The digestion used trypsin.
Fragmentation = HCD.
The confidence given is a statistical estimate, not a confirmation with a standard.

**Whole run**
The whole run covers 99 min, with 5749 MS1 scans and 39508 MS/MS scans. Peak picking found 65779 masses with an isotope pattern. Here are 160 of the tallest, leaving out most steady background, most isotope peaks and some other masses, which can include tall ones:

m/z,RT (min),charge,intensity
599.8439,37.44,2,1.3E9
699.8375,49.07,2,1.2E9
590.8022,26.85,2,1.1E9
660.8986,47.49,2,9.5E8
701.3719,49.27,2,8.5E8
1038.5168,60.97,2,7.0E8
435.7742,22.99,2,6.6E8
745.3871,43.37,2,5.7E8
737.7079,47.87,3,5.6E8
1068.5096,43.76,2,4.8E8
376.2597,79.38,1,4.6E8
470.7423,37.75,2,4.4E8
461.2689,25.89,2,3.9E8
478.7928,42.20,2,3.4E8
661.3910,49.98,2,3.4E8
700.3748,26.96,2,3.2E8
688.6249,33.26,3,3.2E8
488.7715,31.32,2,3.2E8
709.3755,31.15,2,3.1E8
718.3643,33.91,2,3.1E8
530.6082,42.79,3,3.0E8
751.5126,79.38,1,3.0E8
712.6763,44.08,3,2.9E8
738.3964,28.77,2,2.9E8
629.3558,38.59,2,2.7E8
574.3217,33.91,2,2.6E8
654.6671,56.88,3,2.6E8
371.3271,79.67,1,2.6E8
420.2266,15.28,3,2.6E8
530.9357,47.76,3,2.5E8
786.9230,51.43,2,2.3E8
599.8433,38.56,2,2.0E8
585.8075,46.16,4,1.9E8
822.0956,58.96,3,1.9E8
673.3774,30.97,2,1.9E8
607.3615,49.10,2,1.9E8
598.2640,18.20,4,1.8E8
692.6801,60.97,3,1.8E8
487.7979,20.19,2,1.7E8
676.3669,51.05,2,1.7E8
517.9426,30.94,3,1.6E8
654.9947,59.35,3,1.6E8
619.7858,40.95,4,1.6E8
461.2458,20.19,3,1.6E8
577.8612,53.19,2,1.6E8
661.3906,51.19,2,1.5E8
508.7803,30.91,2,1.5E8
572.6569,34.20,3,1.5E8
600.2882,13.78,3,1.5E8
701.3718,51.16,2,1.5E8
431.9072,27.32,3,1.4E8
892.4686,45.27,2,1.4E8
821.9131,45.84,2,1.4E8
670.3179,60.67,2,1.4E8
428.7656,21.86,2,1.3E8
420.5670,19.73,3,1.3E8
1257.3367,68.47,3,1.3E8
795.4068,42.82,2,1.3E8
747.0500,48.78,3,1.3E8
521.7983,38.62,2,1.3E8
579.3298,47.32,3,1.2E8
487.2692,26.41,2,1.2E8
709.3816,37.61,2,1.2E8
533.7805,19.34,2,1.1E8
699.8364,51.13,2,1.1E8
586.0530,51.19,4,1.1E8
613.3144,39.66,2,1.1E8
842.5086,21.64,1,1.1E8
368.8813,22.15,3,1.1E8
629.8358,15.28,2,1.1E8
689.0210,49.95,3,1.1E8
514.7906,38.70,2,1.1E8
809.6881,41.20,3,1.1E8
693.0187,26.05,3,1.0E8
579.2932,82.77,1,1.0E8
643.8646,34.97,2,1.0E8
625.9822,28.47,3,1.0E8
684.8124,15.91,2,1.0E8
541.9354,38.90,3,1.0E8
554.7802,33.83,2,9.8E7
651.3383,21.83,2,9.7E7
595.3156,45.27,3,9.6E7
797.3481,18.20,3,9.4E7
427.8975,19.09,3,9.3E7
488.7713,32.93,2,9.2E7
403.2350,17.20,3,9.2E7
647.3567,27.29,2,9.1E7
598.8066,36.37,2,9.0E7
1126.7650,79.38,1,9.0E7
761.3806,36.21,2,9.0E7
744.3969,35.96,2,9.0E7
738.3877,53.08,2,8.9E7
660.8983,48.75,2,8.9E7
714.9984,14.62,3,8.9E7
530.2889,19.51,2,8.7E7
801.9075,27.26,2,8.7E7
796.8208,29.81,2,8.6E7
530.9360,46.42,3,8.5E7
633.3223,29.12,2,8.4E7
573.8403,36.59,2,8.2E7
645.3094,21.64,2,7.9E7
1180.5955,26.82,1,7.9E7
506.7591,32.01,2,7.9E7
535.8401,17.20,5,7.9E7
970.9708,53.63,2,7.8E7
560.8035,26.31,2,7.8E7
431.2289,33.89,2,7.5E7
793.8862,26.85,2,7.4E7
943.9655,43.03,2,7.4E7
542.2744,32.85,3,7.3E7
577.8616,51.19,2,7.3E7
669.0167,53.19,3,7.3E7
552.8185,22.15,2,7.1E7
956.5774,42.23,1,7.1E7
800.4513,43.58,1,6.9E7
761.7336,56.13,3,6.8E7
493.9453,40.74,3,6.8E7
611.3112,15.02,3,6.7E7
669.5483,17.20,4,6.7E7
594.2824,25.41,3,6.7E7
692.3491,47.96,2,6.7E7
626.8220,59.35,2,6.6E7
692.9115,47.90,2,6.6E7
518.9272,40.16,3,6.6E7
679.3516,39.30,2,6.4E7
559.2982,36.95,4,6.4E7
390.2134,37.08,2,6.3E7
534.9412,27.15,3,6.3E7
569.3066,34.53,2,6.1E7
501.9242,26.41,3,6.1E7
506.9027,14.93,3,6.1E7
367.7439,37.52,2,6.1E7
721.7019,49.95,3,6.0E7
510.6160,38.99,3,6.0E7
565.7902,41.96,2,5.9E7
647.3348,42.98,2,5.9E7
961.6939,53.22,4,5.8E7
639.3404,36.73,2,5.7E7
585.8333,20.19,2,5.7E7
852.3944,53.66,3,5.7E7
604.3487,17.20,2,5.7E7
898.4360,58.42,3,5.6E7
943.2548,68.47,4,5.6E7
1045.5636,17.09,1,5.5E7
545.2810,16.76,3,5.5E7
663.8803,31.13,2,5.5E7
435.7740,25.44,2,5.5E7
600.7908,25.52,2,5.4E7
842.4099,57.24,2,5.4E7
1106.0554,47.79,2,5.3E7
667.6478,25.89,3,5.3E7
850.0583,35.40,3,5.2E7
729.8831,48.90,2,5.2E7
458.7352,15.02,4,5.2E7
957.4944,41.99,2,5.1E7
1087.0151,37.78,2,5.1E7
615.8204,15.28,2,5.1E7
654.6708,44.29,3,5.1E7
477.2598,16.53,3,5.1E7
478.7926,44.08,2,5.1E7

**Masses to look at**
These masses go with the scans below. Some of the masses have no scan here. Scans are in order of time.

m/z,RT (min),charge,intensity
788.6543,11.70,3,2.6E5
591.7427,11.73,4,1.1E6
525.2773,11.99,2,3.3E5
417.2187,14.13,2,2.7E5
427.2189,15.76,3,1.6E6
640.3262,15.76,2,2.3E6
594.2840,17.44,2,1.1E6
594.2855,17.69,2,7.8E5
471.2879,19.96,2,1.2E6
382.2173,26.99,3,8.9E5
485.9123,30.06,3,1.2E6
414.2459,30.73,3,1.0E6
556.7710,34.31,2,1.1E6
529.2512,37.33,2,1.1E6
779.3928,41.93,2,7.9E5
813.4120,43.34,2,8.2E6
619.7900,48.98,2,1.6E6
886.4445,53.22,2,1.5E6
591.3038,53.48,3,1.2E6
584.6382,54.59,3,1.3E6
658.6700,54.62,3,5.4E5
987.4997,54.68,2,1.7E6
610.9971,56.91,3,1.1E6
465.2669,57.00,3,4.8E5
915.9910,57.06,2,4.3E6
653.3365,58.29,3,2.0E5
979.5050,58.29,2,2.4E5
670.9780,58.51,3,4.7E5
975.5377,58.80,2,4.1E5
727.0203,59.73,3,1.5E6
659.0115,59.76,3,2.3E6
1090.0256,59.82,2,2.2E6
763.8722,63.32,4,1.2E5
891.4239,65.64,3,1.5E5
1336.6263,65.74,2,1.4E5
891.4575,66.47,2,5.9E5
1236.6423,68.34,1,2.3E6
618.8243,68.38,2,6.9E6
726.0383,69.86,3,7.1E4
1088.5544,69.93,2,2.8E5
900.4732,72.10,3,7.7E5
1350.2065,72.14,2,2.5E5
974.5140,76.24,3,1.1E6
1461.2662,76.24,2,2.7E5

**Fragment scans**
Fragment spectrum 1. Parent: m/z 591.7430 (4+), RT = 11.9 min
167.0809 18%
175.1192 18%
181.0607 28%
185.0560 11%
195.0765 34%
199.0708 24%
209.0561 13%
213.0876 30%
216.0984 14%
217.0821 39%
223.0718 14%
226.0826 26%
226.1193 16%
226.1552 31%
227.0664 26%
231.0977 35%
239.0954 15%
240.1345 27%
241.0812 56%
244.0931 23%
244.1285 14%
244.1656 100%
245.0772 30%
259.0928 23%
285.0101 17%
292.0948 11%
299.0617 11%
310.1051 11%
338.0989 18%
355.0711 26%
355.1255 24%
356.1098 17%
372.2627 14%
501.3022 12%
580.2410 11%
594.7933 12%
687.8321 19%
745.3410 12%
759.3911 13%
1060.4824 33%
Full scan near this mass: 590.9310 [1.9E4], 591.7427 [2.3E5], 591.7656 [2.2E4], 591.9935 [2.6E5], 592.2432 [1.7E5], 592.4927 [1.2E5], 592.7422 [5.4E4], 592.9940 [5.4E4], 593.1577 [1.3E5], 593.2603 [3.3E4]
Best match: EENEDEEDADKGEDEEEKPK
Reliability: 0.90
Peak annotations: y2 +PK 244.1656; y3 +K 372.2627; y4 +E 501.3022; y6 +EE 759.3911; y9 +GED 1060.4824; y10²⁺ +K 594.7933; y12²⁺ +AD 687.8321; y13²⁺ +D 745.3410; b2 +EE 259.0928; y2-H2O 226.1552; b2-H2O 241.0812; b3-H2O 355.1255; b3-NH3 356.1098; a2 231.0977

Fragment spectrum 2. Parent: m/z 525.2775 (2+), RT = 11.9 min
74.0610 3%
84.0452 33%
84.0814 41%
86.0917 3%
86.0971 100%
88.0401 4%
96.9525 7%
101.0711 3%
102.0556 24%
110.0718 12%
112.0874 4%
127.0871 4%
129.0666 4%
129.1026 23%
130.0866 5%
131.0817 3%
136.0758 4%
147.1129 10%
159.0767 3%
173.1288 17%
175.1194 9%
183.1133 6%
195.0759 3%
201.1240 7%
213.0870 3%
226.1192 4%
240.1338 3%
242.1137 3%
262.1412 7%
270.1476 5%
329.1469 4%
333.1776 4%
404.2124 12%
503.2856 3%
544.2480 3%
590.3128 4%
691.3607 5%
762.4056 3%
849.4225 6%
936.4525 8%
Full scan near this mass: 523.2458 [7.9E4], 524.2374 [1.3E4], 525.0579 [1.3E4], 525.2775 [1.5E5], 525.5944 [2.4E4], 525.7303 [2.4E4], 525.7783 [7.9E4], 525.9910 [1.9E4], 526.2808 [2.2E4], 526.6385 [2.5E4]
Best match: ISSATSVAADK
Reliability: 0.99
Peak annotations: y1 +K 147.1129; y2 +D 262.1412; y3 +A 333.1776; y4 +A 404.2124; y5 +V 503.2856; y6 +S 590.3128; y7 +T 691.3607; y8 +A 762.4056; y9 +S 849.4225; y10 +S 936.4525; b2 +IS 201.1240; y1-H2O 129.1026; y1-NH3 130.0866; b2-H2O 183.1133; b3-H2O 270.1476; a2 173.1288; int(SA-CO) 131.0817; int(SA) 159.0767; immonium T 74.0610; immonium K-NH3 84.0814; immonium L/I 86.0971; immonium D 88.0401

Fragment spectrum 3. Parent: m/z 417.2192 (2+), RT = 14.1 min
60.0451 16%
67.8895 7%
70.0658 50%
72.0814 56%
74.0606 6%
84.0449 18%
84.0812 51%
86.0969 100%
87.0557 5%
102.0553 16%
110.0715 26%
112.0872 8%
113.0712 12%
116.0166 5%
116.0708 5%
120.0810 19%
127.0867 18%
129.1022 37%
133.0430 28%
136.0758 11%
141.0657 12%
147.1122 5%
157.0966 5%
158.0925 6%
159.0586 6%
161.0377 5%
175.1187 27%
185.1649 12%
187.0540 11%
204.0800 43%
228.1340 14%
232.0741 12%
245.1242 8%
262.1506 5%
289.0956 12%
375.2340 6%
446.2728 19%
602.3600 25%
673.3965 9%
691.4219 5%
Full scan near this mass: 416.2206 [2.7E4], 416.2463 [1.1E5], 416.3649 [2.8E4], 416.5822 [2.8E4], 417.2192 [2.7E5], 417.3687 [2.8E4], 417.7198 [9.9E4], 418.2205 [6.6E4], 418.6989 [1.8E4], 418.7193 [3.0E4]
Best match: C[+57.0215]AGVALSR
Reliability: 0.99
Peak annotations: y1 +R 175.1187; y2 +S 262.1506; y3 +L 375.2340; y4 +A 446.2728; y6 +GV 602.3600; y7 +A 673.3965; b2 +C[+57.0215]A 232.0741; b3 +G 289.0956; y1-NH3 158.0925; y2-NH3 245.1242; a1 133.0430; a2 204.0800; int(GV-CO) 129.1022; int(GV) 157.0966; int(AGV) 228.1340; immonium S 60.0451; immonium V 72.0814; immonium L/I 86.0969; immonium R-NH3 112.0872

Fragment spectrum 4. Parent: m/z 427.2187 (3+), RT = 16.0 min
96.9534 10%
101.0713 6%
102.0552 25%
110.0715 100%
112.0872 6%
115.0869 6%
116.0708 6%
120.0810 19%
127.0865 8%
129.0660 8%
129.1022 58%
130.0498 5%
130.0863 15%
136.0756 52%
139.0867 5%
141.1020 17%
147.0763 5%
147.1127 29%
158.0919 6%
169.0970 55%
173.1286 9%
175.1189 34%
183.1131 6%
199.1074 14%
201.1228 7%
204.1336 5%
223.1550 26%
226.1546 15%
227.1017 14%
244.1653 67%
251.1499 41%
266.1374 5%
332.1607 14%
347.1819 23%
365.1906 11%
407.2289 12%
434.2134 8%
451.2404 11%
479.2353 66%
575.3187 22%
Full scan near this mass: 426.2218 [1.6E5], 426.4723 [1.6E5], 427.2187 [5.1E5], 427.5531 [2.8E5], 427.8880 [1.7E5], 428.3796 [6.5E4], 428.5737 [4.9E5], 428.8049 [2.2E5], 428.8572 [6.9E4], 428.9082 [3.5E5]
Best match: HLNNPEPAYPK
Reliability: 0.99
Peak annotations: y1 +K 147.1127; y2 +P 244.1653; y3 +Y 407.2289; y5 +PA 575.3187; b2 +HL 251.1499; b3 +N 365.1906; b4 +N 479.2353; y1-H2O 129.1022; y1-NH3 130.0863; y2-H2O 226.1546; b3-H2O 347.1819; a2 223.1550; a4 451.2404; int(PA-CO) 141.1020; int(PA) 169.0970; int(PE-CO) 199.1074; int(PE) 227.1017; int(PAY) 332.1607; immonium E 102.0552; immonium H 110.0715; immonium Y 136.0756

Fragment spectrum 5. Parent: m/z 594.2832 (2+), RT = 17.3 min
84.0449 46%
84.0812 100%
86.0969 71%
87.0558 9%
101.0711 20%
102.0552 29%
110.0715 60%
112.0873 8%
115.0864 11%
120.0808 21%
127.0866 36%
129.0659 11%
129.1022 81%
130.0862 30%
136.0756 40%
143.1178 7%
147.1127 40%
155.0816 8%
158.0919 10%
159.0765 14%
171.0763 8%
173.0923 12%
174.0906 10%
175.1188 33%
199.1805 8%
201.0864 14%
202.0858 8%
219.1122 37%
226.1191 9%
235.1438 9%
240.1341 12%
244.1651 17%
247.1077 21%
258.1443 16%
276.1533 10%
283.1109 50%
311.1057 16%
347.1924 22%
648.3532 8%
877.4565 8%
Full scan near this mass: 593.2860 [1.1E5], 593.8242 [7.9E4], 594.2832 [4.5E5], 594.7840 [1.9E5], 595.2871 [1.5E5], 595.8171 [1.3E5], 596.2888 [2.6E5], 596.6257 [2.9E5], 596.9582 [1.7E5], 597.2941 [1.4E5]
Best match: not identified

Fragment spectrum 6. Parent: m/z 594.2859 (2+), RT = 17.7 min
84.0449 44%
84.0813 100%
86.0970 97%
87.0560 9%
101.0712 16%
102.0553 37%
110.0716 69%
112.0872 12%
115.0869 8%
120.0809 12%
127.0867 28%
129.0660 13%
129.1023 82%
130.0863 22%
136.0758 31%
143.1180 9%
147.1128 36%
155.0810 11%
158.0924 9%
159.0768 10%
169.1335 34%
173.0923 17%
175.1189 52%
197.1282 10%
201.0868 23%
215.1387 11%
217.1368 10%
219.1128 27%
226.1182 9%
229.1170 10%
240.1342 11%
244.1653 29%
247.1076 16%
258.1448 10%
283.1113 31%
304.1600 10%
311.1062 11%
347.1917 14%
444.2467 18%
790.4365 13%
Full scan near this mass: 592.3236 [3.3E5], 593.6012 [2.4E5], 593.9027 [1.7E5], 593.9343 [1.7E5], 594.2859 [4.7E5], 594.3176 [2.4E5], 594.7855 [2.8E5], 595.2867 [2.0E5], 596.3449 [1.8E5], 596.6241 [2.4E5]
Best match: unknown

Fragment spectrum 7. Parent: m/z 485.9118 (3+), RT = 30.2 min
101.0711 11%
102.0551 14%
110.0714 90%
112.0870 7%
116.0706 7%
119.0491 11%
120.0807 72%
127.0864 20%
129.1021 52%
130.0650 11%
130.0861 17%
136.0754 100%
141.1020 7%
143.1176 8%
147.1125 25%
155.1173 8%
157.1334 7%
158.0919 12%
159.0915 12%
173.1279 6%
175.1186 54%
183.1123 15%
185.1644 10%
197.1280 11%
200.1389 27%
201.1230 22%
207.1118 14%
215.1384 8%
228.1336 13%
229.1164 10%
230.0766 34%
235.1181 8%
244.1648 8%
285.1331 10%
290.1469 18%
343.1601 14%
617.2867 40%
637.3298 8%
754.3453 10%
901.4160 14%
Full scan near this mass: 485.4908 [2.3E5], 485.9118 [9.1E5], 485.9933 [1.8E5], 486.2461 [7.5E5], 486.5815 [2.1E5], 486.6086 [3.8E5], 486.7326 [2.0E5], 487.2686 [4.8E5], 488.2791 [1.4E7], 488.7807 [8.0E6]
Best match: IDNLVFHPTEDR
Reliability: 0.99
Peak annotations: y1 +R 175.1186; y2 +D 290.1469; y5 +PTE 617.2867; y6 +H 754.3453; y7 +F 901.4160; b2 +ID 229.1164; b3 +N 343.1601; y1-NH3 158.0919; a2 201.1230; int(NL-CO) 200.1389; int(NL) 228.1336; int(DN) 230.0766; int(HP) 235.1181; int(FH) 285.1331; immonium E 102.0551; immonium H 110.0714; immonium R-NH3 112.0870; immonium F 120.0807

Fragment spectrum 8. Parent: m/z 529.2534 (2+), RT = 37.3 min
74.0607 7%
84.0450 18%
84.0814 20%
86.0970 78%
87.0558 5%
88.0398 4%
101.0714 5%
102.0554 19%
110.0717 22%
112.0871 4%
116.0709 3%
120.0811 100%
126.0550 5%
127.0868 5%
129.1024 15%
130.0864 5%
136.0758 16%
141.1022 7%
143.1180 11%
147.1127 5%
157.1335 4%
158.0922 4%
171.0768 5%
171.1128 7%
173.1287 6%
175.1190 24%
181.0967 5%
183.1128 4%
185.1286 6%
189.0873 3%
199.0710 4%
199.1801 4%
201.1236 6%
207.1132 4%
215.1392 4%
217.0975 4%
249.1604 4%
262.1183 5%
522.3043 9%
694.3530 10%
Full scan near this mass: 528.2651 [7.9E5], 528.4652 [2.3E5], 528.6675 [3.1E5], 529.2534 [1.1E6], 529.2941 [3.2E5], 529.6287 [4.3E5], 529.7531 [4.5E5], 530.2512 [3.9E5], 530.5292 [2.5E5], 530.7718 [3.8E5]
Best match: ESFGDFTVR
Reliability: 0.90
Peak annotations: y1 +R 175.1190; y4 +FTV 522.3043; y6 +GD 694.3530; y1-NH3 158.0922; b2-H2O 199.0710; a1 102.0554; a2 189.0873; immonium T 74.0607; immonium E-H2O 84.0450; immonium D 88.0398; immonium R-NH3 112.0871; immonium F 120.0811

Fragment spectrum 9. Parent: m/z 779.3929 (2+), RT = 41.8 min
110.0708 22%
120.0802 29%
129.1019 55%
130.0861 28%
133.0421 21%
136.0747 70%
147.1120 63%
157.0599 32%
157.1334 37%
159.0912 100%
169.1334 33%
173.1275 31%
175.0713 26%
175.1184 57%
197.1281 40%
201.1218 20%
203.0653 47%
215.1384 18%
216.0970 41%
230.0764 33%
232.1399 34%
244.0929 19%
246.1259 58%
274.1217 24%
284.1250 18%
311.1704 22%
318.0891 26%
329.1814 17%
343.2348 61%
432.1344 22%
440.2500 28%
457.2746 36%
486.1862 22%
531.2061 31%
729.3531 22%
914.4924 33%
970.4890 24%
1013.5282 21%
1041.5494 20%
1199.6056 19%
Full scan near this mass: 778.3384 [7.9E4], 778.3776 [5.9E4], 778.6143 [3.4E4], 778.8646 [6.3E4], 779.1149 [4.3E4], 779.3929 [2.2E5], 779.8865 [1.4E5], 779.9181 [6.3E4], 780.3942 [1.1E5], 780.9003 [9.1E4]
Best match: SDDNVISQIENPVK
Reliability: 0.99
Peak annotations: y1 +K 147.1120; y3 +PV 343.2348; y4 +N 457.2746; y8 914.4924; b2 +SD 203.0653; b3 +D 318.0891; b4 +N 432.1344; b5 +V 531.2061; y1-H2O 129.1019; y1-NH3 130.0861; y4-NH3 440.2500; a2 175.0713; int(NPV) 311.1704; int(ISQ) 329.1814

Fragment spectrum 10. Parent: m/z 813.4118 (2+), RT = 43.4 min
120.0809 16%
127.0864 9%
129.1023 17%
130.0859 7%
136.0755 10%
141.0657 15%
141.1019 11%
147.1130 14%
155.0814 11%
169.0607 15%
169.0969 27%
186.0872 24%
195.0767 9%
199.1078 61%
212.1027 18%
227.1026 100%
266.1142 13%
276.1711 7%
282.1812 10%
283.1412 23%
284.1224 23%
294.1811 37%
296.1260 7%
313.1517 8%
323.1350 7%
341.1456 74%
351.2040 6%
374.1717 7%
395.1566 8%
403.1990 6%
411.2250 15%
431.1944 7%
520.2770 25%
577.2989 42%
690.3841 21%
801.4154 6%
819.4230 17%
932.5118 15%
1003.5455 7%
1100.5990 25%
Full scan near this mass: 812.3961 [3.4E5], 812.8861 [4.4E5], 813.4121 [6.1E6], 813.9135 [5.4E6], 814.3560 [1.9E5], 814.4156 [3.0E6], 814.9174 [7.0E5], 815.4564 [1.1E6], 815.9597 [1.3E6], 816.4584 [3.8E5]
Best match: ANPENPAIELGPEFK
Reliability: 0.99
Peak annotations: y1 +K 147.1130; y2 +F 294.1811; y4 +PE 520.2770; y5 +G 577.2989; y6 +L 690.3841; y7 +E 819.4230; y8 +I 932.5118; y9 +A 1003.5455; y10 +P 1100.5990; b2 +AN 186.0872; b3 +P 283.1412; y1-H2O 129.1023; y1-NH3 130.0859; y2-H2O 276.1711; y7-H2O 801.4154; b2-NH3 169.0607; b3-NH3 266.1142; b4-NH3 395.1566; int(GP-CO) 127.0864; int(PA-CO) 141.1019; int(GP) 155.0814; int(PA) 169.0969; int(PE-CO) 199.1078; int(NP) 212.1027; int(PE) 227.1026; int(PAI) 282.1812; int(GPE) 284.1224; int(NPE-H2O) 323.1350; int(NPE) 341.1456; int(PEF) 374.1717; int(PAIE) 411.2250; int(GPEF) 431.1944; immonium F 120.0809

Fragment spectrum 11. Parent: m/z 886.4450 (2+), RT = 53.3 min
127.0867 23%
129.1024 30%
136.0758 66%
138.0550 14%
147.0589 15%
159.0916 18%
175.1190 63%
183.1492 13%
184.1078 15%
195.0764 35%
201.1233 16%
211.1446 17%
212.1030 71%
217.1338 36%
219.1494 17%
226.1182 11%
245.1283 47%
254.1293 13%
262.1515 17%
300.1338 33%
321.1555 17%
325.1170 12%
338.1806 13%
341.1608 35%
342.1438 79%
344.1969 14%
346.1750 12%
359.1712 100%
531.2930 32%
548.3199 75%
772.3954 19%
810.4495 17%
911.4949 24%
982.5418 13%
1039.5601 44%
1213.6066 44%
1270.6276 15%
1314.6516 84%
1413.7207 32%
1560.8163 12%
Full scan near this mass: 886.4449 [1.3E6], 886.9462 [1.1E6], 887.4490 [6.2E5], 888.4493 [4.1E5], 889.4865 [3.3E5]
Best match: NPFVVC[+57.0215]GSTYVPIYR
Reliability: 0.99
Peak annotations: y1 +R 175.1190; y2 +Y 338.1806; y4 +PI 548.3199; y6 +YV 810.4495; y7 +T 911.4949; y11 1314.6516; y12 +V 1413.7207; b2 +NP 212.1030; b3 +F 359.1712; y2-NH3 321.1555; y4-NH3 531.2930; b2-NH3 195.0764; b3-H2O 341.1608; b3-NH3 342.1438; a2 184.1078; int(PI-CO) 183.1492; int(PI) 211.1446; int(PF-CO) 217.1338; int(PF) 245.1283; int(PFV) 344.1969; immonium Y 136.0758

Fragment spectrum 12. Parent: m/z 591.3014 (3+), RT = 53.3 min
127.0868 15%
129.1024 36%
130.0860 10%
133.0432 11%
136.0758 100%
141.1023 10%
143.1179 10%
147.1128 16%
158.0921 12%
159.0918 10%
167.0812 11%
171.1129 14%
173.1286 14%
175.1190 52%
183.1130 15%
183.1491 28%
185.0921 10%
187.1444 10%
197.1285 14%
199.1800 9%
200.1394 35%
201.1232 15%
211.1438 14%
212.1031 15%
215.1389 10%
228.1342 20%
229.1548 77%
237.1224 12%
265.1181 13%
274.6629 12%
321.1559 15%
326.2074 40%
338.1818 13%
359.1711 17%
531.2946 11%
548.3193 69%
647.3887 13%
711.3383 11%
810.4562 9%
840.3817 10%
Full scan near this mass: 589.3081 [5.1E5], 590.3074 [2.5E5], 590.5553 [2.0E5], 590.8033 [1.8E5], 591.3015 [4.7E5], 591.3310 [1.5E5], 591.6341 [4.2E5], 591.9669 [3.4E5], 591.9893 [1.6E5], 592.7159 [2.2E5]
The same neutral mass as scan 11, in a different charge state and at about the same time. Shared peaks include scan 11's b2, b3, y1, y2, y4 and y6.
Best match: NPFVVC[+57.0215]GSTYVPIYR
Reliability: 0.99
Peak annotations: y1 +R 175.1190; y2 +Y 338.1818; y4 +PI 548.3193; y4²⁺ 274.6629; y5 +V 647.3887; y6 +Y 810.4562; b2 +NP 212.1031; b3 +F 359.1711; y1-NH3 158.0921; y2-NH3 321.1559; y4-NH3 531.2946; int(PI-CO) 183.1491; int(VP) 197.1285; int(PI) 211.1438; int(TY-CO) 237.1224; int(TY) 265.1181; immonium C(cam) 133.0432; immonium Y 136.0758

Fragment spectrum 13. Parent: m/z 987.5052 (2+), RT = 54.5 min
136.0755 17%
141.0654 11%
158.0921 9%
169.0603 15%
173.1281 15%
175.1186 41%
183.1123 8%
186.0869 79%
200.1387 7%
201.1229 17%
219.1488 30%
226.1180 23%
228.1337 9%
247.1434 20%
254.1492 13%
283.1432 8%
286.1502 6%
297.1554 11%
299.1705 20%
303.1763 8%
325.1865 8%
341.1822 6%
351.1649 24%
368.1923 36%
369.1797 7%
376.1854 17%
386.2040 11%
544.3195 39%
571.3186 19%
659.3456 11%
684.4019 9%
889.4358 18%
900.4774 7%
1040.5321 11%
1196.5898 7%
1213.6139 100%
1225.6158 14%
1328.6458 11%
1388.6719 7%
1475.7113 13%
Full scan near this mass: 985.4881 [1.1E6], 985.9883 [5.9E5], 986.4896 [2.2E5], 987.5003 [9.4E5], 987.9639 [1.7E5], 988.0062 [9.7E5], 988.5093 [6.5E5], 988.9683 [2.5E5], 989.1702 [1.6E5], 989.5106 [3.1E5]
Best match: ANLSIFDPQVTEDQIQR
Reliability: 0.99
Peak annotations: y1 +R 175.1186; y2 +Q 303.1763; y4 +QI 544.3195; y5 +D 659.3456; y7 +TE 889.4358; y10 +PQV 1213.6139; y11 +D 1328.6458; y12 +F 1475.7113; b2 +AN 186.0869; b3 +L 299.1705; b4 +S 386.2040; y2-NH3 286.1502; y10-NH3 1196.5898; b2-NH3 169.0603; b4-H2O 368.1923; b4-NH3 369.1797; a2 158.0921; int(LS-CO) 173.1281; int(LS-H2O) 183.1123; int(NL-CO) 200.1387; int(LS) 201.1229; int(PQ) 226.1180; int(NL) 228.1337; int(PQV) 325.1865; int(IFD) 376.1854

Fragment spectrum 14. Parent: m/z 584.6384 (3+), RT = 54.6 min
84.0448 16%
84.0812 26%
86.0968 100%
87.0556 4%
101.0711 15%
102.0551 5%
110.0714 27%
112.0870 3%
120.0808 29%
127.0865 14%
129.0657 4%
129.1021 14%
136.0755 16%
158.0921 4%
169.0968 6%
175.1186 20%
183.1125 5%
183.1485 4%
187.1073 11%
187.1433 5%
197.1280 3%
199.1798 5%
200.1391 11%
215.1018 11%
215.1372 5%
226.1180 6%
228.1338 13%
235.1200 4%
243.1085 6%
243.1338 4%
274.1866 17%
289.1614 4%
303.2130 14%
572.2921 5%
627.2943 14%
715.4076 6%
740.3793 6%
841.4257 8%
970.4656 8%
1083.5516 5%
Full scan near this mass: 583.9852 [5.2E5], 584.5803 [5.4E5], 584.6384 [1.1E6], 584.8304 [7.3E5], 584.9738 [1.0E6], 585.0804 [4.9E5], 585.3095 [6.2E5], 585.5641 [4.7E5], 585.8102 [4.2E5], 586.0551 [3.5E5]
Best match: VDVQNIIETLGSGHGGR
Reliability: 0.99
Peak annotations: y1 +R 175.1186; y3 +GG 289.1614; y7 627.2943; y8 +L 740.3793; y9 +T 841.4257; y10 +E 970.4656; y11 +I 1083.5516; b2 +VD 215.1018; y1-NH3 158.0921; a2 187.1073; int(TL-CO) 187.1433; int(TL-H2O) 197.1280; int(VQ-CO) 200.1391; int(TL) 215.1372; int(VQ) 228.1338; int(QN) 243.1085; int(IE) 243.1338; immonium E-H2O 84.0448; immonium L/I 86.0968; immonium N 87.0556; immonium Q 101.0711; immonium E 102.0551; immonium H 110.0714; immonium R-NH3 112.0870

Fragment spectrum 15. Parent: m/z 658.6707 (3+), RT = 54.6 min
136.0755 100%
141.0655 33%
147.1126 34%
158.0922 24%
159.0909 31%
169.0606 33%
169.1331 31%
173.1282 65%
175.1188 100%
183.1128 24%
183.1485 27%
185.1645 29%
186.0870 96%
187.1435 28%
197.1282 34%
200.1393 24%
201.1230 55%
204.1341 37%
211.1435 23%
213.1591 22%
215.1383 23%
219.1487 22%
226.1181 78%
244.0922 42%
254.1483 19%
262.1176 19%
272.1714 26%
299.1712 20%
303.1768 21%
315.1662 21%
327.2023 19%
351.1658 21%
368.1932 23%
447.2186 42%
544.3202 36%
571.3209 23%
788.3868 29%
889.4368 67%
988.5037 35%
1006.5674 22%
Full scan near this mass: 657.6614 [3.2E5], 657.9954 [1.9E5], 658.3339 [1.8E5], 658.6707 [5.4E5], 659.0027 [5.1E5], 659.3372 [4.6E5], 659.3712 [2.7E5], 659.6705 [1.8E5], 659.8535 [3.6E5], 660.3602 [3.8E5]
Same neutral mass as scan 13, at another charge and at about the same time. Shared peaks include scan 13's b2, b3, y1, y2, y4 and y7.
Best match: ANLSIFDPQVTEDQIQR
Reliability: 0.99
Peak annotations: y1 +R 175.1188; y2 +Q 303.1768; y4 +QI 544.3202; y6 +ED 788.3868; y7 +T 889.4368; y8 +V 988.5037; b2 +AN 186.0870; b3 +L 299.1712; b2-NH3 169.0606; b4-H2O 368.1932; a2 158.0922; int(NLS) 315.1662

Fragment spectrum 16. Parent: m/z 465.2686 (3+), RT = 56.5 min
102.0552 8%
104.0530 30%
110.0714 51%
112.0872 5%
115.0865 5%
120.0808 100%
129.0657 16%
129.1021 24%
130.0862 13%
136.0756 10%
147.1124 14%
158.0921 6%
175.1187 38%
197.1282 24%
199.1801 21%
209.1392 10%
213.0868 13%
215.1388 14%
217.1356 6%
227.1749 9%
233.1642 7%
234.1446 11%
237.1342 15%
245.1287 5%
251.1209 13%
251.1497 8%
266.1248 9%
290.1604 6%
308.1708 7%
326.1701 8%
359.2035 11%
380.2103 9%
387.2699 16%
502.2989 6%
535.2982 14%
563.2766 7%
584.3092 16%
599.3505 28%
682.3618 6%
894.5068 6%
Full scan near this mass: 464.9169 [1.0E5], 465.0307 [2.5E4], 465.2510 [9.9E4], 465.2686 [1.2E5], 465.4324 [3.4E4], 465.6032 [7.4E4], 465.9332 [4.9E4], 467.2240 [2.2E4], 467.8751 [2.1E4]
Best match: HVALNFLPDLVR
Reliability: 0.99
Peak annotations: y1 +R 175.1187; y3 +LV 387.2699; y4 +D 502.2989; y5 +P 599.3505; b2 +HV 237.1342; b3 +A 308.1708; b5 +LN 535.2982; b6 +F 682.3618; y1-NH3 158.0921; b3-H2O 290.1604; a2 209.1392; int(PD) 213.0868; int(LPD) 326.1701; immonium H 110.0714; immonium R-NH3 112.0872; immonium F 120.0808

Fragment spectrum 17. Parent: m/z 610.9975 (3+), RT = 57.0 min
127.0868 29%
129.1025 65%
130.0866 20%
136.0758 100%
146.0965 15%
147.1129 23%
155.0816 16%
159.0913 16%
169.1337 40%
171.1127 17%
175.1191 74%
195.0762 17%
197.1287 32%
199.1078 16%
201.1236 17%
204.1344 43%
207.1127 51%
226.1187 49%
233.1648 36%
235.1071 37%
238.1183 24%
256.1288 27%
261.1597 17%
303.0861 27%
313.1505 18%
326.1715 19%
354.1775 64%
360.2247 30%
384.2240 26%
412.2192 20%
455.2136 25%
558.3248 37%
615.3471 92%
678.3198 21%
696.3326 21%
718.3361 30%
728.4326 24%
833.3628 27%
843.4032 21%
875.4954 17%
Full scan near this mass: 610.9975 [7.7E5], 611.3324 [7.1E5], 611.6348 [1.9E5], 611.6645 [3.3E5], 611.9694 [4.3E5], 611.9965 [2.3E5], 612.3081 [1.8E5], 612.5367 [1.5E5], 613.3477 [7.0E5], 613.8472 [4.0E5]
Best match: PQQPTGSFLFLGPTGVGK
Reliability: 0.99
Peak annotations: y1 +K 147.1129; y2 +G 204.1344; y4 +GV 360.2247; y6 +PT 558.3248; y7 +G 615.3471; y8 +L 728.4326; y9 +F 875.4954; b2 +PQ 226.1187; b3 +Q 354.1775; b7 696.3326; b8 +F 843.4032; y1-H2O 129.1025; y1-NH3 130.0866; b7-H2O 678.3198; int(PTG-H2O) 238.1183; int(PTG) 256.1288; int(GPTG) 313.1505; int(PTGVG) 412.2192

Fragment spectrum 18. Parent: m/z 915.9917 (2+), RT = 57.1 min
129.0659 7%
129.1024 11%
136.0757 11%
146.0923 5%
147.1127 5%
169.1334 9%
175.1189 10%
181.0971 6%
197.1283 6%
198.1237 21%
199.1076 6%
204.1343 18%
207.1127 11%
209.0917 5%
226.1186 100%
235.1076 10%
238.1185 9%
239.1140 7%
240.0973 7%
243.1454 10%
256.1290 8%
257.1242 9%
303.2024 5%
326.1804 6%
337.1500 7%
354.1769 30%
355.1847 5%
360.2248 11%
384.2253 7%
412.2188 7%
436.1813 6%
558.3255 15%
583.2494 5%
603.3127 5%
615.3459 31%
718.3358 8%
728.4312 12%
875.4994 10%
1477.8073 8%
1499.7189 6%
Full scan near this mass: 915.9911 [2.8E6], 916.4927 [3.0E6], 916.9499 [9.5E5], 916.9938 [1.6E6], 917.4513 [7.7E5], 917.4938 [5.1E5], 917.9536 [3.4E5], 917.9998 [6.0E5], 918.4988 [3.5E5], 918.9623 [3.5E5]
The same neutral mass as scan 17, in a different charge state and at about the same time. Shared peaks include scan 17's b3, y1, y2, y4, y6, y7, y8 and y9.
Best match: PQQPTGSFLFLGPTGVGK
Reliability: 0.99
Peak annotations: y1 +K 147.1127; y2 +G 204.1343; y3 +V 303.2024; y4 +G 360.2248; y6 +PT 558.3255; y7 +G 615.3459; y8 +L 728.4312; y9 +F 875.4994; y15 1477.8073; b2 +PQ 226.1186; b3 +Q 354.1769; y1-H2O 129.1024; b2-NH3 209.0917; b3-NH3 337.1500; a2 198.1237; a3 326.1804; int(PT-H2O) 181.0971; int(PT) 199.1076; int(SF-CO) 207.1127; int(SF) 235.1076; int(PTG-H2O) 238.1185; int(PTG) 256.1290; int(QQ) 257.1242; int(PTGVG) 412.2188; int(PTGSFL) 603.3127

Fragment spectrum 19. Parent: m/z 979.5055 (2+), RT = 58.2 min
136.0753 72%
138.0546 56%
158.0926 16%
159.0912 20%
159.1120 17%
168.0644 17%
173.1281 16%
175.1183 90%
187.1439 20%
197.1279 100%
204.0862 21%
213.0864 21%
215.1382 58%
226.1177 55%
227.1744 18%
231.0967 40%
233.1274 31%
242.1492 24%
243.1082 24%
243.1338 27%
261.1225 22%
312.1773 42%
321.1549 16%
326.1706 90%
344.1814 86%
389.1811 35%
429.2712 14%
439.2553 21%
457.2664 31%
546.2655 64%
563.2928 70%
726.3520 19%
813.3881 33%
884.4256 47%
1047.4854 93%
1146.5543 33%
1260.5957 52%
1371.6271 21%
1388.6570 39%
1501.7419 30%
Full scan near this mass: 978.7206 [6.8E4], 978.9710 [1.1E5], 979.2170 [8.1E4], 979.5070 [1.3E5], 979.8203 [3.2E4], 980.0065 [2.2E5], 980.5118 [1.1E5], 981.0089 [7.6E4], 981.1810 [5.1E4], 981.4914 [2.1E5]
Best match: LTELLQNVYASYPQYR
Reliability: 0.99
Peak annotations: y1 +R 175.1183; y4 +PQY 563.2928; y5 +Y 726.3520; y6 +S 813.3881; y7 +A 884.4256; y8 +Y 1047.4854; y9 +V 1146.5543; y10 +N 1260.5957; y11 +Q 1388.6570; y12 +L 1501.7419; b2 +LT 215.1382; b3 +E 344.1814; b4 +L 457.2664; y1-NH3 158.0926; y2-NH3 321.1549; y4-NH3 546.2655; y11-NH3 1371.6271; b2-H2O 197.1279; b3-H2O 326.1706; b4-H2O 439.2553; a2 187.1439; a4 429.2712; int(TE-H2O) 213.0864; int(PQ) 226.1177; int(LL) 227.1744; int(TE) 231.0967; int(YP-CO) 233.1274; int(LQ) 242.1492; int(QN) 243.1082; int(EL) 243.1338; int(YP) 261.1225; int(YPQ) 389.1811; immonium Y 136.0753

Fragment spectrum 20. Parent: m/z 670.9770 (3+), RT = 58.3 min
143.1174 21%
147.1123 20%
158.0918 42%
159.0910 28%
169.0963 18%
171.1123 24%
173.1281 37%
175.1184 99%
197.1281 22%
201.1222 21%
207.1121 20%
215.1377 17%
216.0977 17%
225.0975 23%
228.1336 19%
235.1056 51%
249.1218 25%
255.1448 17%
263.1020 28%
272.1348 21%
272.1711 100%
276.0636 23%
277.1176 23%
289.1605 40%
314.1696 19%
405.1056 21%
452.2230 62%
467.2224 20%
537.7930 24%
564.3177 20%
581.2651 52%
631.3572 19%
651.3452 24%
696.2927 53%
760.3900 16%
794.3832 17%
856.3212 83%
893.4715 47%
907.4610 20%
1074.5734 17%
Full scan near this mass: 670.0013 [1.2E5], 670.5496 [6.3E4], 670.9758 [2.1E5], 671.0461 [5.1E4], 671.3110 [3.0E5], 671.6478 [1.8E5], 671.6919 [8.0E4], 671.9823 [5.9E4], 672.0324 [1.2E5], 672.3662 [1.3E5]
Best match: VDVIHSLEYVC[+57.0215]DEYGGR
Reliability: 0.99
Peak annotations: y1 +R 175.1184; y3 +GG 289.1605; y4 +Y 452.2230; y5 +E 581.2651; y6 +D 696.2927; y7 +C[+57.0215] 856.3212; b3 +VDV 314.1696; b5 +IH 564.3177; b6 +S 651.3452; b8 +LE 893.4715; y1-NH3 158.0918; y3-NH3 272.1348; int(SL-CO) 173.1281; int(SL) 201.1222; int(HS) 225.0975; int(C[+57.0215]D) 276.0636; int(C[+57.0215]DE) 405.1056; int(HSLE) 467.2224

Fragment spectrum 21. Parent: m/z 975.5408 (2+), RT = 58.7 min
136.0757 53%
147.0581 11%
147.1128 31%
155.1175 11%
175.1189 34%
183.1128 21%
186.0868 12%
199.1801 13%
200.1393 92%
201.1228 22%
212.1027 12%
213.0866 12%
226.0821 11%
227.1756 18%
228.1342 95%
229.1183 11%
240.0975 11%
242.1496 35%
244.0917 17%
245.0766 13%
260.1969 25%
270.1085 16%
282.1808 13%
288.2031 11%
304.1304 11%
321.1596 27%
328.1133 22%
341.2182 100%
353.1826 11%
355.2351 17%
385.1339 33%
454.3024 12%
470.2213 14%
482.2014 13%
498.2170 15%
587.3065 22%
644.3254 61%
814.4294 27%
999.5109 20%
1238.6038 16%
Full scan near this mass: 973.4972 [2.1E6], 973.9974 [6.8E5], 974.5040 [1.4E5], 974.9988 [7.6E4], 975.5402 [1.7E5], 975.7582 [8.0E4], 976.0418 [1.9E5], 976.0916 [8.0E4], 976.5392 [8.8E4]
Best match: NLLLQIQQGQGIGPDDIK
Reliability: 0.99
Peak annotations: y1 +K 147.1128; y2 +I 260.1969; y5 +PDD 587.3065; y6 +G 644.3254; y8 +GI 814.4294; y10 +GQ 999.5109; b2 +NL 228.1342; b3 +L 341.2182; b4 +L 454.3024; y12-NH3 1238.6038; a2 200.1393; int(QG) 186.0868; int(LL-CO) 199.1801; int(DI-CO) 201.1228; int(PD) 213.0866; int(LL) 227.1756; int(DI) 229.1183; int(LQ) 242.1496; int(GPD) 270.1085; int(PDD) 328.1133; int(LLQ) 355.2351; int(GPDD) 385.1339

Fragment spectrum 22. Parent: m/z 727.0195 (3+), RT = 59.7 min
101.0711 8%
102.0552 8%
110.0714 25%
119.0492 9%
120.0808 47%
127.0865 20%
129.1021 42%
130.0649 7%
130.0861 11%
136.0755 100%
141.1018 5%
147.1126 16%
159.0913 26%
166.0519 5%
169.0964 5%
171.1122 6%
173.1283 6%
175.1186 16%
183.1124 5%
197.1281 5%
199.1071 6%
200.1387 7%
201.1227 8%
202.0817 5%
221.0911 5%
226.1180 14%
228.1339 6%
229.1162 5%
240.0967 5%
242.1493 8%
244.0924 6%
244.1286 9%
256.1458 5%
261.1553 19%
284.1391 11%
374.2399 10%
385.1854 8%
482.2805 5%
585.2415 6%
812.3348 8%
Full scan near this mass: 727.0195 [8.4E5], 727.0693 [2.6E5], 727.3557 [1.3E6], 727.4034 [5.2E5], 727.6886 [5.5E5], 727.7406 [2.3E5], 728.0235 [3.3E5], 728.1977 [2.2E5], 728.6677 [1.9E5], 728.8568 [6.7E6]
Best match: TPWWDGSVVYGSNEQVLNK
Reliability: 0.90
Peak annotations: y1 +K 147.1126; y2 +N 261.1553; y3 +L 374.2399; b2 +TP 199.1071; b3 +W 385.1854; y1-H2O 129.1021; y1-NH3 130.0861; y2-NH3 244.1286; b7-H2O 812.3348; a2 171.1122; int(QV-CO) 200.1387; int(SN) 202.0817; int(YG) 221.0911; int(QV) 228.1339; int(NE) 244.0924; int(PW-CO) 256.1458; int(PW) 284.1391; int(PWWD) 585.2415; immonium Q 101.0711; immonium E 102.0552; immonium Y 136.0755; immonium W 159.0913

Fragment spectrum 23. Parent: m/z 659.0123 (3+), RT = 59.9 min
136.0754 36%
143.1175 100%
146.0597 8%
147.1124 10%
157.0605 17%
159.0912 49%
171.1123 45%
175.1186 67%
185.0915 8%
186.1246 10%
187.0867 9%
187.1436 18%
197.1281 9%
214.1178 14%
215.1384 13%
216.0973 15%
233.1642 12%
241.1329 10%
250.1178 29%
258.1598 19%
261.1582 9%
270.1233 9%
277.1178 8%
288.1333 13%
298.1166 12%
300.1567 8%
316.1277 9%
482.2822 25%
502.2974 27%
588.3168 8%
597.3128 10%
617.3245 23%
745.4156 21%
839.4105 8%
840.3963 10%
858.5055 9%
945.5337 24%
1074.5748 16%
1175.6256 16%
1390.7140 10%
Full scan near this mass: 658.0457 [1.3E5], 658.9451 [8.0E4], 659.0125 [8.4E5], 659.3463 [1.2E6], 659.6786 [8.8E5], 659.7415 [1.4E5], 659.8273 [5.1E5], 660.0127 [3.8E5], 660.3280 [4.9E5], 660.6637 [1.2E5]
Best match: GLEWVNTTESLKDVIDR
Reliability: 0.99
Peak annotations: y1 +R 175.1186; y4 +VID 502.2974; y5 +D 617.3245; y6 +K 745.4156; y7 +L 858.5055; y8 +S 945.5337; y9 +E 1074.5748; y10 +T 1175.6256; y10²⁺ 588.3168; y12 +NT 1390.7140; b2 +GL 171.1123; b3 +E 300.1567; a2 143.1175; int(VN-CO) 186.1246; int(VN) 214.1178; int(NT) 216.0973; int(EW-CO) 288.1333; int(EW-H2O) 298.1166; int(EW) 316.1277; immonium W 159.0912

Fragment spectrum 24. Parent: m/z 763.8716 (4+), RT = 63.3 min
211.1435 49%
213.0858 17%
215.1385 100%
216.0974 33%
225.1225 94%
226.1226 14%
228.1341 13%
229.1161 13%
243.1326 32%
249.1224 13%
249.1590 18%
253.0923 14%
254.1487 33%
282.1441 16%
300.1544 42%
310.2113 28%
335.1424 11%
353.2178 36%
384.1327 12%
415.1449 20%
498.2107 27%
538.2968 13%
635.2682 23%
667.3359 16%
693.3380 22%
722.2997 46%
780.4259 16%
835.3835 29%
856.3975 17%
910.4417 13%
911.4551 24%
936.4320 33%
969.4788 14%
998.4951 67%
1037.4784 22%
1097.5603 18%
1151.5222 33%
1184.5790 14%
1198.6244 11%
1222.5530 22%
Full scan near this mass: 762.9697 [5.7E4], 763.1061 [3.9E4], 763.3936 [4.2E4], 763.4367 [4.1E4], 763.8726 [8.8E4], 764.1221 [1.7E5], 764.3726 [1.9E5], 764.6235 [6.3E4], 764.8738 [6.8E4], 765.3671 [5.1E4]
Best match: ELGVPIVMHDYLTGGFTANTTLSHYC[+57.0215]R
Reliability: 0.90
Peak annotations: y3 +YC[+57.0215]R 498.2107; y4 +H 635.2682; y5 +S 722.2997; y6 +L 835.3835; y7 +T 936.4320; y8 +T 1037.4784; y9 +N 1151.5222; y10 +A 1222.5530; b2 +EL 243.1326; b3 +G 300.1544; b2-H2O 225.1225; b3-H2O 282.1441; a2 215.1385; int(PI) 211.1435; int(NT) 216.0974; int(FT) 249.1224; int(HD) 253.0923; int(GVP) 254.1487; int(VPI) 310.2113; int(MHD) 384.1327; int(PIVMHD) 693.3380

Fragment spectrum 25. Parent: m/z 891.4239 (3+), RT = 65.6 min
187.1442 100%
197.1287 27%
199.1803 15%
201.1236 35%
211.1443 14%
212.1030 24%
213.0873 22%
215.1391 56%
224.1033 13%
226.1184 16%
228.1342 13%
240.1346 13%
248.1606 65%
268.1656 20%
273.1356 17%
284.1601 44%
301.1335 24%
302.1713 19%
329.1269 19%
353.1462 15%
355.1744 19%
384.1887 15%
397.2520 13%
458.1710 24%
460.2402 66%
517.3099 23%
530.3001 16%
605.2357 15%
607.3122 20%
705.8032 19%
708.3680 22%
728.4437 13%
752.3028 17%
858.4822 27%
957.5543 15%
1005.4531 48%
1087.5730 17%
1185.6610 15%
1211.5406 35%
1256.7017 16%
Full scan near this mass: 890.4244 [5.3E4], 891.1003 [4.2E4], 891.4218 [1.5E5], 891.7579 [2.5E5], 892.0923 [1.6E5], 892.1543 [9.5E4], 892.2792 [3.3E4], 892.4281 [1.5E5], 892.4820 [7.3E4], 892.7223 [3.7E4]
Best match: YPIGVSSEGDITELPGC[+71.0371]EFFPDTK
Reliability: 0.35
Peak annotations: y2 +TK 248.1606; y4 +PD 460.2402; y5 +F 607.3122; y10 1211.5406; b5 530.3001; b10 1005.4531; int(PIG) 268.1656; int(PGC[+71.0371]) 329.1269; int(PGC[+71.0371]E) 458.1710; int(PGC[+71.0371]EF) 605.2357; int(PGC[+71.0371]EFF) 752.3028

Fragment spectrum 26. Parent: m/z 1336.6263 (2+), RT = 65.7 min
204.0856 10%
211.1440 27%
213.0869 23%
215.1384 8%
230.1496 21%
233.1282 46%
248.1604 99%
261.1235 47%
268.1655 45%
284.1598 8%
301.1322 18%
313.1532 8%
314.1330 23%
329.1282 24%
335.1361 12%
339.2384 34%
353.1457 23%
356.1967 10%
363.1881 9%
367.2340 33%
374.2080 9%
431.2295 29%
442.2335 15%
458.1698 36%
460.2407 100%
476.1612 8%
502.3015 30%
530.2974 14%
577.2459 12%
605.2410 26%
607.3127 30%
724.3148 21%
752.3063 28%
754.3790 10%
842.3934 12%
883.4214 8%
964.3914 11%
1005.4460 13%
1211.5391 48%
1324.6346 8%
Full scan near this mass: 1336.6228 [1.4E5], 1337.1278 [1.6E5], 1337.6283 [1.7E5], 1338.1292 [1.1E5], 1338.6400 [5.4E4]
Best match: YPIGVSSEGDITELPGC[+71.0371]EFFPDTK
Reliability: 0.70
Peak annotations: y2 +TK 248.1604; y3 +D 363.1881; y4 +P 460.2407; y5 +F 607.3127; y6 +F 754.3790; y7 +E 883.4214; y10 +PGC[+71.0371] 1211.5391; y11 +L 1324.6346; b2 +YP 261.1235; b3 +I 374.2080; b4 +G 431.2295; b5 +V 530.2974; b10 1005.4460; y2-H2O 230.1496; y4-H2O 442.2335; b3-H2O 356.1967; a2 233.1282; a5 502.3015; int(PI) 211.1440; int(PD) 213.0869; int(IT) 215.1384; int(PIG) 268.1655; int(PDT) 314.1330; int(PGC[+71.0371]) 329.1282; int(PIGV) 367.2340; int(PGC[+71.0371]E) 458.1698; int(PGC[+71.0371]EF) 605.2410; int(PGC[+71.0371]EFF) 752.3063

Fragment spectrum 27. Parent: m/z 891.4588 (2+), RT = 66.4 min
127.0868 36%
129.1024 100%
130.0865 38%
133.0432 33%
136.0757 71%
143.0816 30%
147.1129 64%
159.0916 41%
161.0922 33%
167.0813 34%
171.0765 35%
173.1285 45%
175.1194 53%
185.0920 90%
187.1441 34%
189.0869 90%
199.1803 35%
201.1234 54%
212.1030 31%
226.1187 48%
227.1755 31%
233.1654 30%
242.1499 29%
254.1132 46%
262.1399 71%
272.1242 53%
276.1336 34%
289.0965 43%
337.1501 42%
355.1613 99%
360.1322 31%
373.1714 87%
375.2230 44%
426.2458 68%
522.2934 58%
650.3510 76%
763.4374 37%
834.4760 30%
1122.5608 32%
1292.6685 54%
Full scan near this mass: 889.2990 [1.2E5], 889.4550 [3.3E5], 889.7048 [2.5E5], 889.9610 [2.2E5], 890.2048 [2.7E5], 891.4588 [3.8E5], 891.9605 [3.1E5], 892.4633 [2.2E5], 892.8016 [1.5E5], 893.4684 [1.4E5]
Best match: STTTVGLC[+57.0215]QALGAFLDK
Reliability: 0.99
Peak annotations: y1 +K 147.1129; y2 +D 262.1399; y3 +L 375.2230; y4 +F 522.2934; y6 +GA 650.3510; y7 +L 763.4374; y8 +A 834.4760; y10 +C[+57.0215]Q 1122.5608; y12 +GL 1292.6685; b2 +ST 189.0869; y1-H2O 129.1024; y1-NH3 130.0865; b2-H2O 171.0765; b3-H2O 272.1242; b4-H2O 373.1714; a2 161.0922; int(TV-CO) 173.1285; int(TV) 201.1234; int(ALG) 242.1499; int(GAF) 276.1336; int(C[+57.0215]Q) 289.0965; int(C[+57.0215]QA) 360.1322; immonium C(cam) 133.0432

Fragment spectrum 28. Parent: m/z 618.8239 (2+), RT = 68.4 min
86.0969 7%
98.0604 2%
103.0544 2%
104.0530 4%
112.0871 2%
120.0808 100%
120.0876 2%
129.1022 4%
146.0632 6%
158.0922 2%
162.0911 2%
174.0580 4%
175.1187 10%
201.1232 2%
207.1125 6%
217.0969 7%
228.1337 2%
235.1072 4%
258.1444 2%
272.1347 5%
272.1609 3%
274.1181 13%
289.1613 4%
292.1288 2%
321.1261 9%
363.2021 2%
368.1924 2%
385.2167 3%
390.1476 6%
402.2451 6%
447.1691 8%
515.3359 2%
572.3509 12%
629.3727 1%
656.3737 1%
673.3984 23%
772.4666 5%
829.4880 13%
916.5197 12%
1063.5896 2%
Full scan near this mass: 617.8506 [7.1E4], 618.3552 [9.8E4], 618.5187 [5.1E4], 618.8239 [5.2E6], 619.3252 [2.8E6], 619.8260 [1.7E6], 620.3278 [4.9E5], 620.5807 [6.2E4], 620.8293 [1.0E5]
Best match: [+42.0106]-MFSGVTGILNR
Reliability: 0.90
Lower-ranked matches: [+42.0106]-MFSGVTGIINR [0.05]
Peak annotations (top candidate): y1 +R 175.1187; y2 +N 289.1613; y3 +L 402.2451; y5 +GI 572.3509; y6 +T 673.3984; y7 +V 772.4666; y8 +G 829.4880; y9 +S 916.5197; y10 +F 1063.5896; b1 +[+42.0106]-M 174.0580; b2 +F 321.1261; y1-NH3 158.0922; y2-NH3 272.1347; y3-NH3 385.2167; y6-NH3 656.3737; b3-H2O 390.1476; b4-H2O 447.1691; a1 146.0632; int(VT) 201.1232; int(FS-CO) 207.1125; int(FS-H2O) 217.0969; int(LN) 228.1337; int(FS) 235.1072; int(GVT) 258.1444; int(TGI) 272.1609; int(FSG-H2O) 274.1181; int(FSG) 292.1288; immonium L/I 86.0969; immonium M 104.0530; immonium R-NH3 112.0871; immonium F 120.0808

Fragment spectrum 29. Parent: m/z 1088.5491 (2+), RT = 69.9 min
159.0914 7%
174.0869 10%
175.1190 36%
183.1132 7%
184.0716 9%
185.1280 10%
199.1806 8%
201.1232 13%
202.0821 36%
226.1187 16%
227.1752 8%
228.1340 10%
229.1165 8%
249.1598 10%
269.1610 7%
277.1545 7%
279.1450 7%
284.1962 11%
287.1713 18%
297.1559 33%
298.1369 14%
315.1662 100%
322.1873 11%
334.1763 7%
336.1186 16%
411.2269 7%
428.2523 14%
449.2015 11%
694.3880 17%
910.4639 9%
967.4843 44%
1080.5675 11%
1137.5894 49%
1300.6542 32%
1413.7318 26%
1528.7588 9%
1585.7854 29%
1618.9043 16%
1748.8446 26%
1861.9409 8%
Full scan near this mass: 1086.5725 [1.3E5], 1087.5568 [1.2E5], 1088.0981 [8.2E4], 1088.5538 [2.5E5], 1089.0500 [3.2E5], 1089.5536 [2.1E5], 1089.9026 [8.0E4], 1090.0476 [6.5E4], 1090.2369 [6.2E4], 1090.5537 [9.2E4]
Best match: NSLLYGDLYGIGSEASTIFR
Reliability: 0.99
Peak annotations: y1 +R 175.1190; y2 +F 322.1873; y6 694.3880; y8 +SE 910.4639; y9 +G 967.4843; y10 +I 1080.5675; y11 +G 1137.5894; y12 +Y 1300.6542; y13 +L 1413.7318; y14 +D 1528.7588; y15 +G 1585.7854; y16 +Y 1748.8446; y17 +L 1861.9409; b2 +NS 202.0821; b3 +L 315.1662; b4 +L 428.2523; b2-H2O 184.0716; b3-H2O 297.1559; b3-NH3 298.1369; b4-NH3 411.2269; a2 174.0869; a3 287.1713; int(SL-H2O) 183.1132; int(LL-CO) 199.1806; int(SL) 201.1232; int(LL) 227.1752; int(GIG) 228.1340; int(DL) 229.1165; int(LY-CO) 249.1598; int(LY) 277.1545; int(LYG) 334.1763; int(YGD) 336.1186; int(LYGD) 449.2015

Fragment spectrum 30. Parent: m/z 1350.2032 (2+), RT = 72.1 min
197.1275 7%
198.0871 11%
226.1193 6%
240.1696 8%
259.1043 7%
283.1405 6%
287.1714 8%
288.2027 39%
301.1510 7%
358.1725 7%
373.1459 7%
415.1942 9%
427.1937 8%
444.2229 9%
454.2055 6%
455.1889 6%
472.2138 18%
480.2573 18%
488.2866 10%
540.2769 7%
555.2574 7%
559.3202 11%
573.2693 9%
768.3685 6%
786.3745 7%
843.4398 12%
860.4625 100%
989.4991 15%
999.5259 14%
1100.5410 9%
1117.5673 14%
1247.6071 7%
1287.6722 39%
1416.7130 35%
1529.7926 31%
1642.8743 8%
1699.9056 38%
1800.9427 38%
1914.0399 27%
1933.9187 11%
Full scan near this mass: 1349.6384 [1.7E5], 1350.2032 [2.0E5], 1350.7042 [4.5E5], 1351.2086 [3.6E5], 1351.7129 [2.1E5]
Best match: ASGVGGGSNVLTGLIEGLQEPGFAAELR
Reliability: 0.99
Peak annotations: y2 +LR 288.2027; y4 +AE 488.2866; y5 +A 559.3202; y8 +PGF 860.4625; y9 +E 989.4991; y10 +Q 1117.5673; y12 +GL 1287.6722; y13 +E 1416.7130; y14 +I 1529.7926; y15 +L 1642.8743; y16 +G 1699.9056; y17 +T 1800.9427; y18 +L 1914.0399; b8 573.2693; b10 +NV 786.3745; y8-NH3 843.4398; y10-NH3 1100.5410; b3-H2O 198.0871; b8-H2O 555.2574; b10-H2O 768.3685; int(GSN) 259.1043; int(SNV-H2O) 283.1405; int(SNV) 301.1510; int(GSNV) 358.1725; int(PGFAA) 444.2229

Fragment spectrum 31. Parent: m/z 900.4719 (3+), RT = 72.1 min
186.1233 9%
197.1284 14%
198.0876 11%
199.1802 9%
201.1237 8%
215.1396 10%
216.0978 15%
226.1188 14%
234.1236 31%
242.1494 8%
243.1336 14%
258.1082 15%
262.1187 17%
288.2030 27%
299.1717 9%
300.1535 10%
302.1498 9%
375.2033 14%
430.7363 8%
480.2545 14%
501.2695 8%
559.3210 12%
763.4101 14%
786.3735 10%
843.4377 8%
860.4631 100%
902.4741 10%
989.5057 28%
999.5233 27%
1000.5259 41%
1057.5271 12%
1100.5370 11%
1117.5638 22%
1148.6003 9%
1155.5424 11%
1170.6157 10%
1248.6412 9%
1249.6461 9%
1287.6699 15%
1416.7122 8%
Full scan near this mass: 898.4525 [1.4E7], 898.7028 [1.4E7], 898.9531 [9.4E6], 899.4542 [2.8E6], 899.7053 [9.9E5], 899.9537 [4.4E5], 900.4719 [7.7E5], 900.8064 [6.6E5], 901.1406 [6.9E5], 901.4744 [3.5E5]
The same neutral mass as scan 30, in a different charge state and at about the same time. Recurring here: scan 30's b10, y2, y5, y8, y9, y10, y12 and y13.
Best match: ASGVGGGSNVLTGLIEGLQEPGFAAELR
Reliability: 0.90
Peak annotations: y2 +LR 288.2030; y5 +AAE 559.3210; y7 +GF 763.4101; y8 +P 860.4631; y8²⁺ 430.7363; y9 +E 989.5057; y10 +Q 1117.5638; y12 +GL 1287.6699; y13 +E 1416.7122; b3 +ASG 216.0978; b10 786.3735; b13 +LTG 1057.5271; b14 +L 1170.6157; y8-NH3 843.4377; y10-NH3 1100.5370; b3-H2O 198.0876; int(LT-H2O) 197.1284; int(LT) 215.1396; int(LQ) 242.1494; int(IE) 243.1336; int(QE) 258.1082; int(GLQ) 299.1717; int(IEG) 300.1535; int(PGF) 302.1498

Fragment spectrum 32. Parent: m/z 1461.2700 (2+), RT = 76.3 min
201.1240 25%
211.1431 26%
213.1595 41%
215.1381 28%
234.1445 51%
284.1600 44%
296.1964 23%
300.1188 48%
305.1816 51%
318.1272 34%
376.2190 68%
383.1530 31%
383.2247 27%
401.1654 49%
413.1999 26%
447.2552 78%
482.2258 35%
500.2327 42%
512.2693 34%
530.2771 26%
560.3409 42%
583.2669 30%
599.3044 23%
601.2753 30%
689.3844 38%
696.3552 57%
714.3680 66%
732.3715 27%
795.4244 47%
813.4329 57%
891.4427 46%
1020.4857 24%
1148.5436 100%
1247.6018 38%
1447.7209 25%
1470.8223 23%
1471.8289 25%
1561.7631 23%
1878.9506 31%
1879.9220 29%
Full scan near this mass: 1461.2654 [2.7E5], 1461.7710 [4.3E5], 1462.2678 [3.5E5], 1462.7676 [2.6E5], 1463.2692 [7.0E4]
Best match: VLTSETTVVLGFLNSLVGAESDELAAASK
Reliability: 0.99
Peak annotations: y2 +SK 234.1445; y3 +A 305.1816; y4 +A 376.2190; y5 +A 447.2552; y6 +L 560.3409; y7 +E 689.3844; y9 +SD 891.4427; y10 +E 1020.4857; y12 +GA 1148.5436; y13 +V 1247.6018; y15 +SL 1447.7209; y16 +N 1561.7631; y19 +GFL 1878.9506; b2 +VL 213.1595; b5 +TSE 530.2771; b7 +TT 732.3715; b3-H2O 296.1964; b4-H2O 383.2247; b5-H2O 512.2693; b7-H2O 714.3680; b8-H2O 813.4329; int(TV) 201.1240; int(LT) 215.1381; int(TSE-H2O) 300.1188; int(TSE) 318.1272

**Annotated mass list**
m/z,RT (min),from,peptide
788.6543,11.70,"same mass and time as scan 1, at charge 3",EENEDEEDADKGEDEEEKPK
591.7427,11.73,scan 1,EENEDEEDADKGEDEEEKPK
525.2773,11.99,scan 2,ISSATSVAADK
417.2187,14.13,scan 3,C[+57.0215]AGVALSR
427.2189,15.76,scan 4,HLNNPEPAYPK
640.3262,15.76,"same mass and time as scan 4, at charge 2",HLNNPEPAYPK
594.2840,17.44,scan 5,unknown
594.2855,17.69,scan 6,unknown
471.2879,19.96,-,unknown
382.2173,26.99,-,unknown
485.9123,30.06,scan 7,IDNLVFHPTEDR
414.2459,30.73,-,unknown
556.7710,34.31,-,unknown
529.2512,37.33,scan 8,ESFGDFTVR
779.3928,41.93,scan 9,SDDNVISQIENPVK
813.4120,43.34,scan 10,ANPENPAIELGPEFK
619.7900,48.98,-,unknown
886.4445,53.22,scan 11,NPFVVC[+57.0215]GSTYVPIYR
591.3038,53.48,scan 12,NPFVVC[+57.0215]GSTYVPIYR
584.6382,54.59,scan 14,VDVQNIIETLGSGHGGR
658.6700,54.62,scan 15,ANLSIFDPQVTEDQIQR
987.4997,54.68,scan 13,ANLSIFDPQVTEDQIQR
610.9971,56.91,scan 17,PQQPTGSFLFLGPTGVGK
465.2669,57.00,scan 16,HVALNFLPDLVR
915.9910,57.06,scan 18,PQQPTGSFLFLGPTGVGK
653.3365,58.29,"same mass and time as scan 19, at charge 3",LTELLQNVYASYPQYR
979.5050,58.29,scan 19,LTELLQNVYASYPQYR
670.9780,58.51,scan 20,VDVIHSLEYVC[+57.0215]DEYGGR
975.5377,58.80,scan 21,NLLLQIQQGQGIGPDDIK
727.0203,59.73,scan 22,TPWWDGSVVYGSNEQVLNK
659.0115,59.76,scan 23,GLEWVNTTESLKDVIDR
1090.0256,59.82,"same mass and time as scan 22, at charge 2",TPWWDGSVVYGSNEQVLNK
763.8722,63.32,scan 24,ELGVPIVMHDYLTGGFTANTTLSHYC[+57.0215]R
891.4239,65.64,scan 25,YPIGVSSEGDITELPGC[+71.0371]EFFPDTK (only a guess)
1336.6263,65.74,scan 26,YPIGVSSEGDITELPGC[+71.0371]EFFPDTK (uncertain)
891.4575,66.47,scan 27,STTTVGLC[+57.0215]QALGAFLDK
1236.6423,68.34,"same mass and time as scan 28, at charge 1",[+42.0106]-MFSGVTGILNR
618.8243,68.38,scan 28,[+42.0106]-MFSGVTGILNR
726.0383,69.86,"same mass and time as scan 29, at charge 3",NSLLYGDLYGIGSEASTIFR
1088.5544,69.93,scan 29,NSLLYGDLYGIGSEASTIFR
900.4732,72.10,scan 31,ASGVGGGSNVLTGLIEGLQEPGFAAELR
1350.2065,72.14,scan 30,ASGVGGGSNVLTGLIEGLQEPGFAAELR
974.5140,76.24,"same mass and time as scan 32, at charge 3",VLTSETTVVLGFLNSLVGAESDELAAASK
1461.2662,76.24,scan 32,VLTSETTVVLGFLNSLVGAESDELAAASK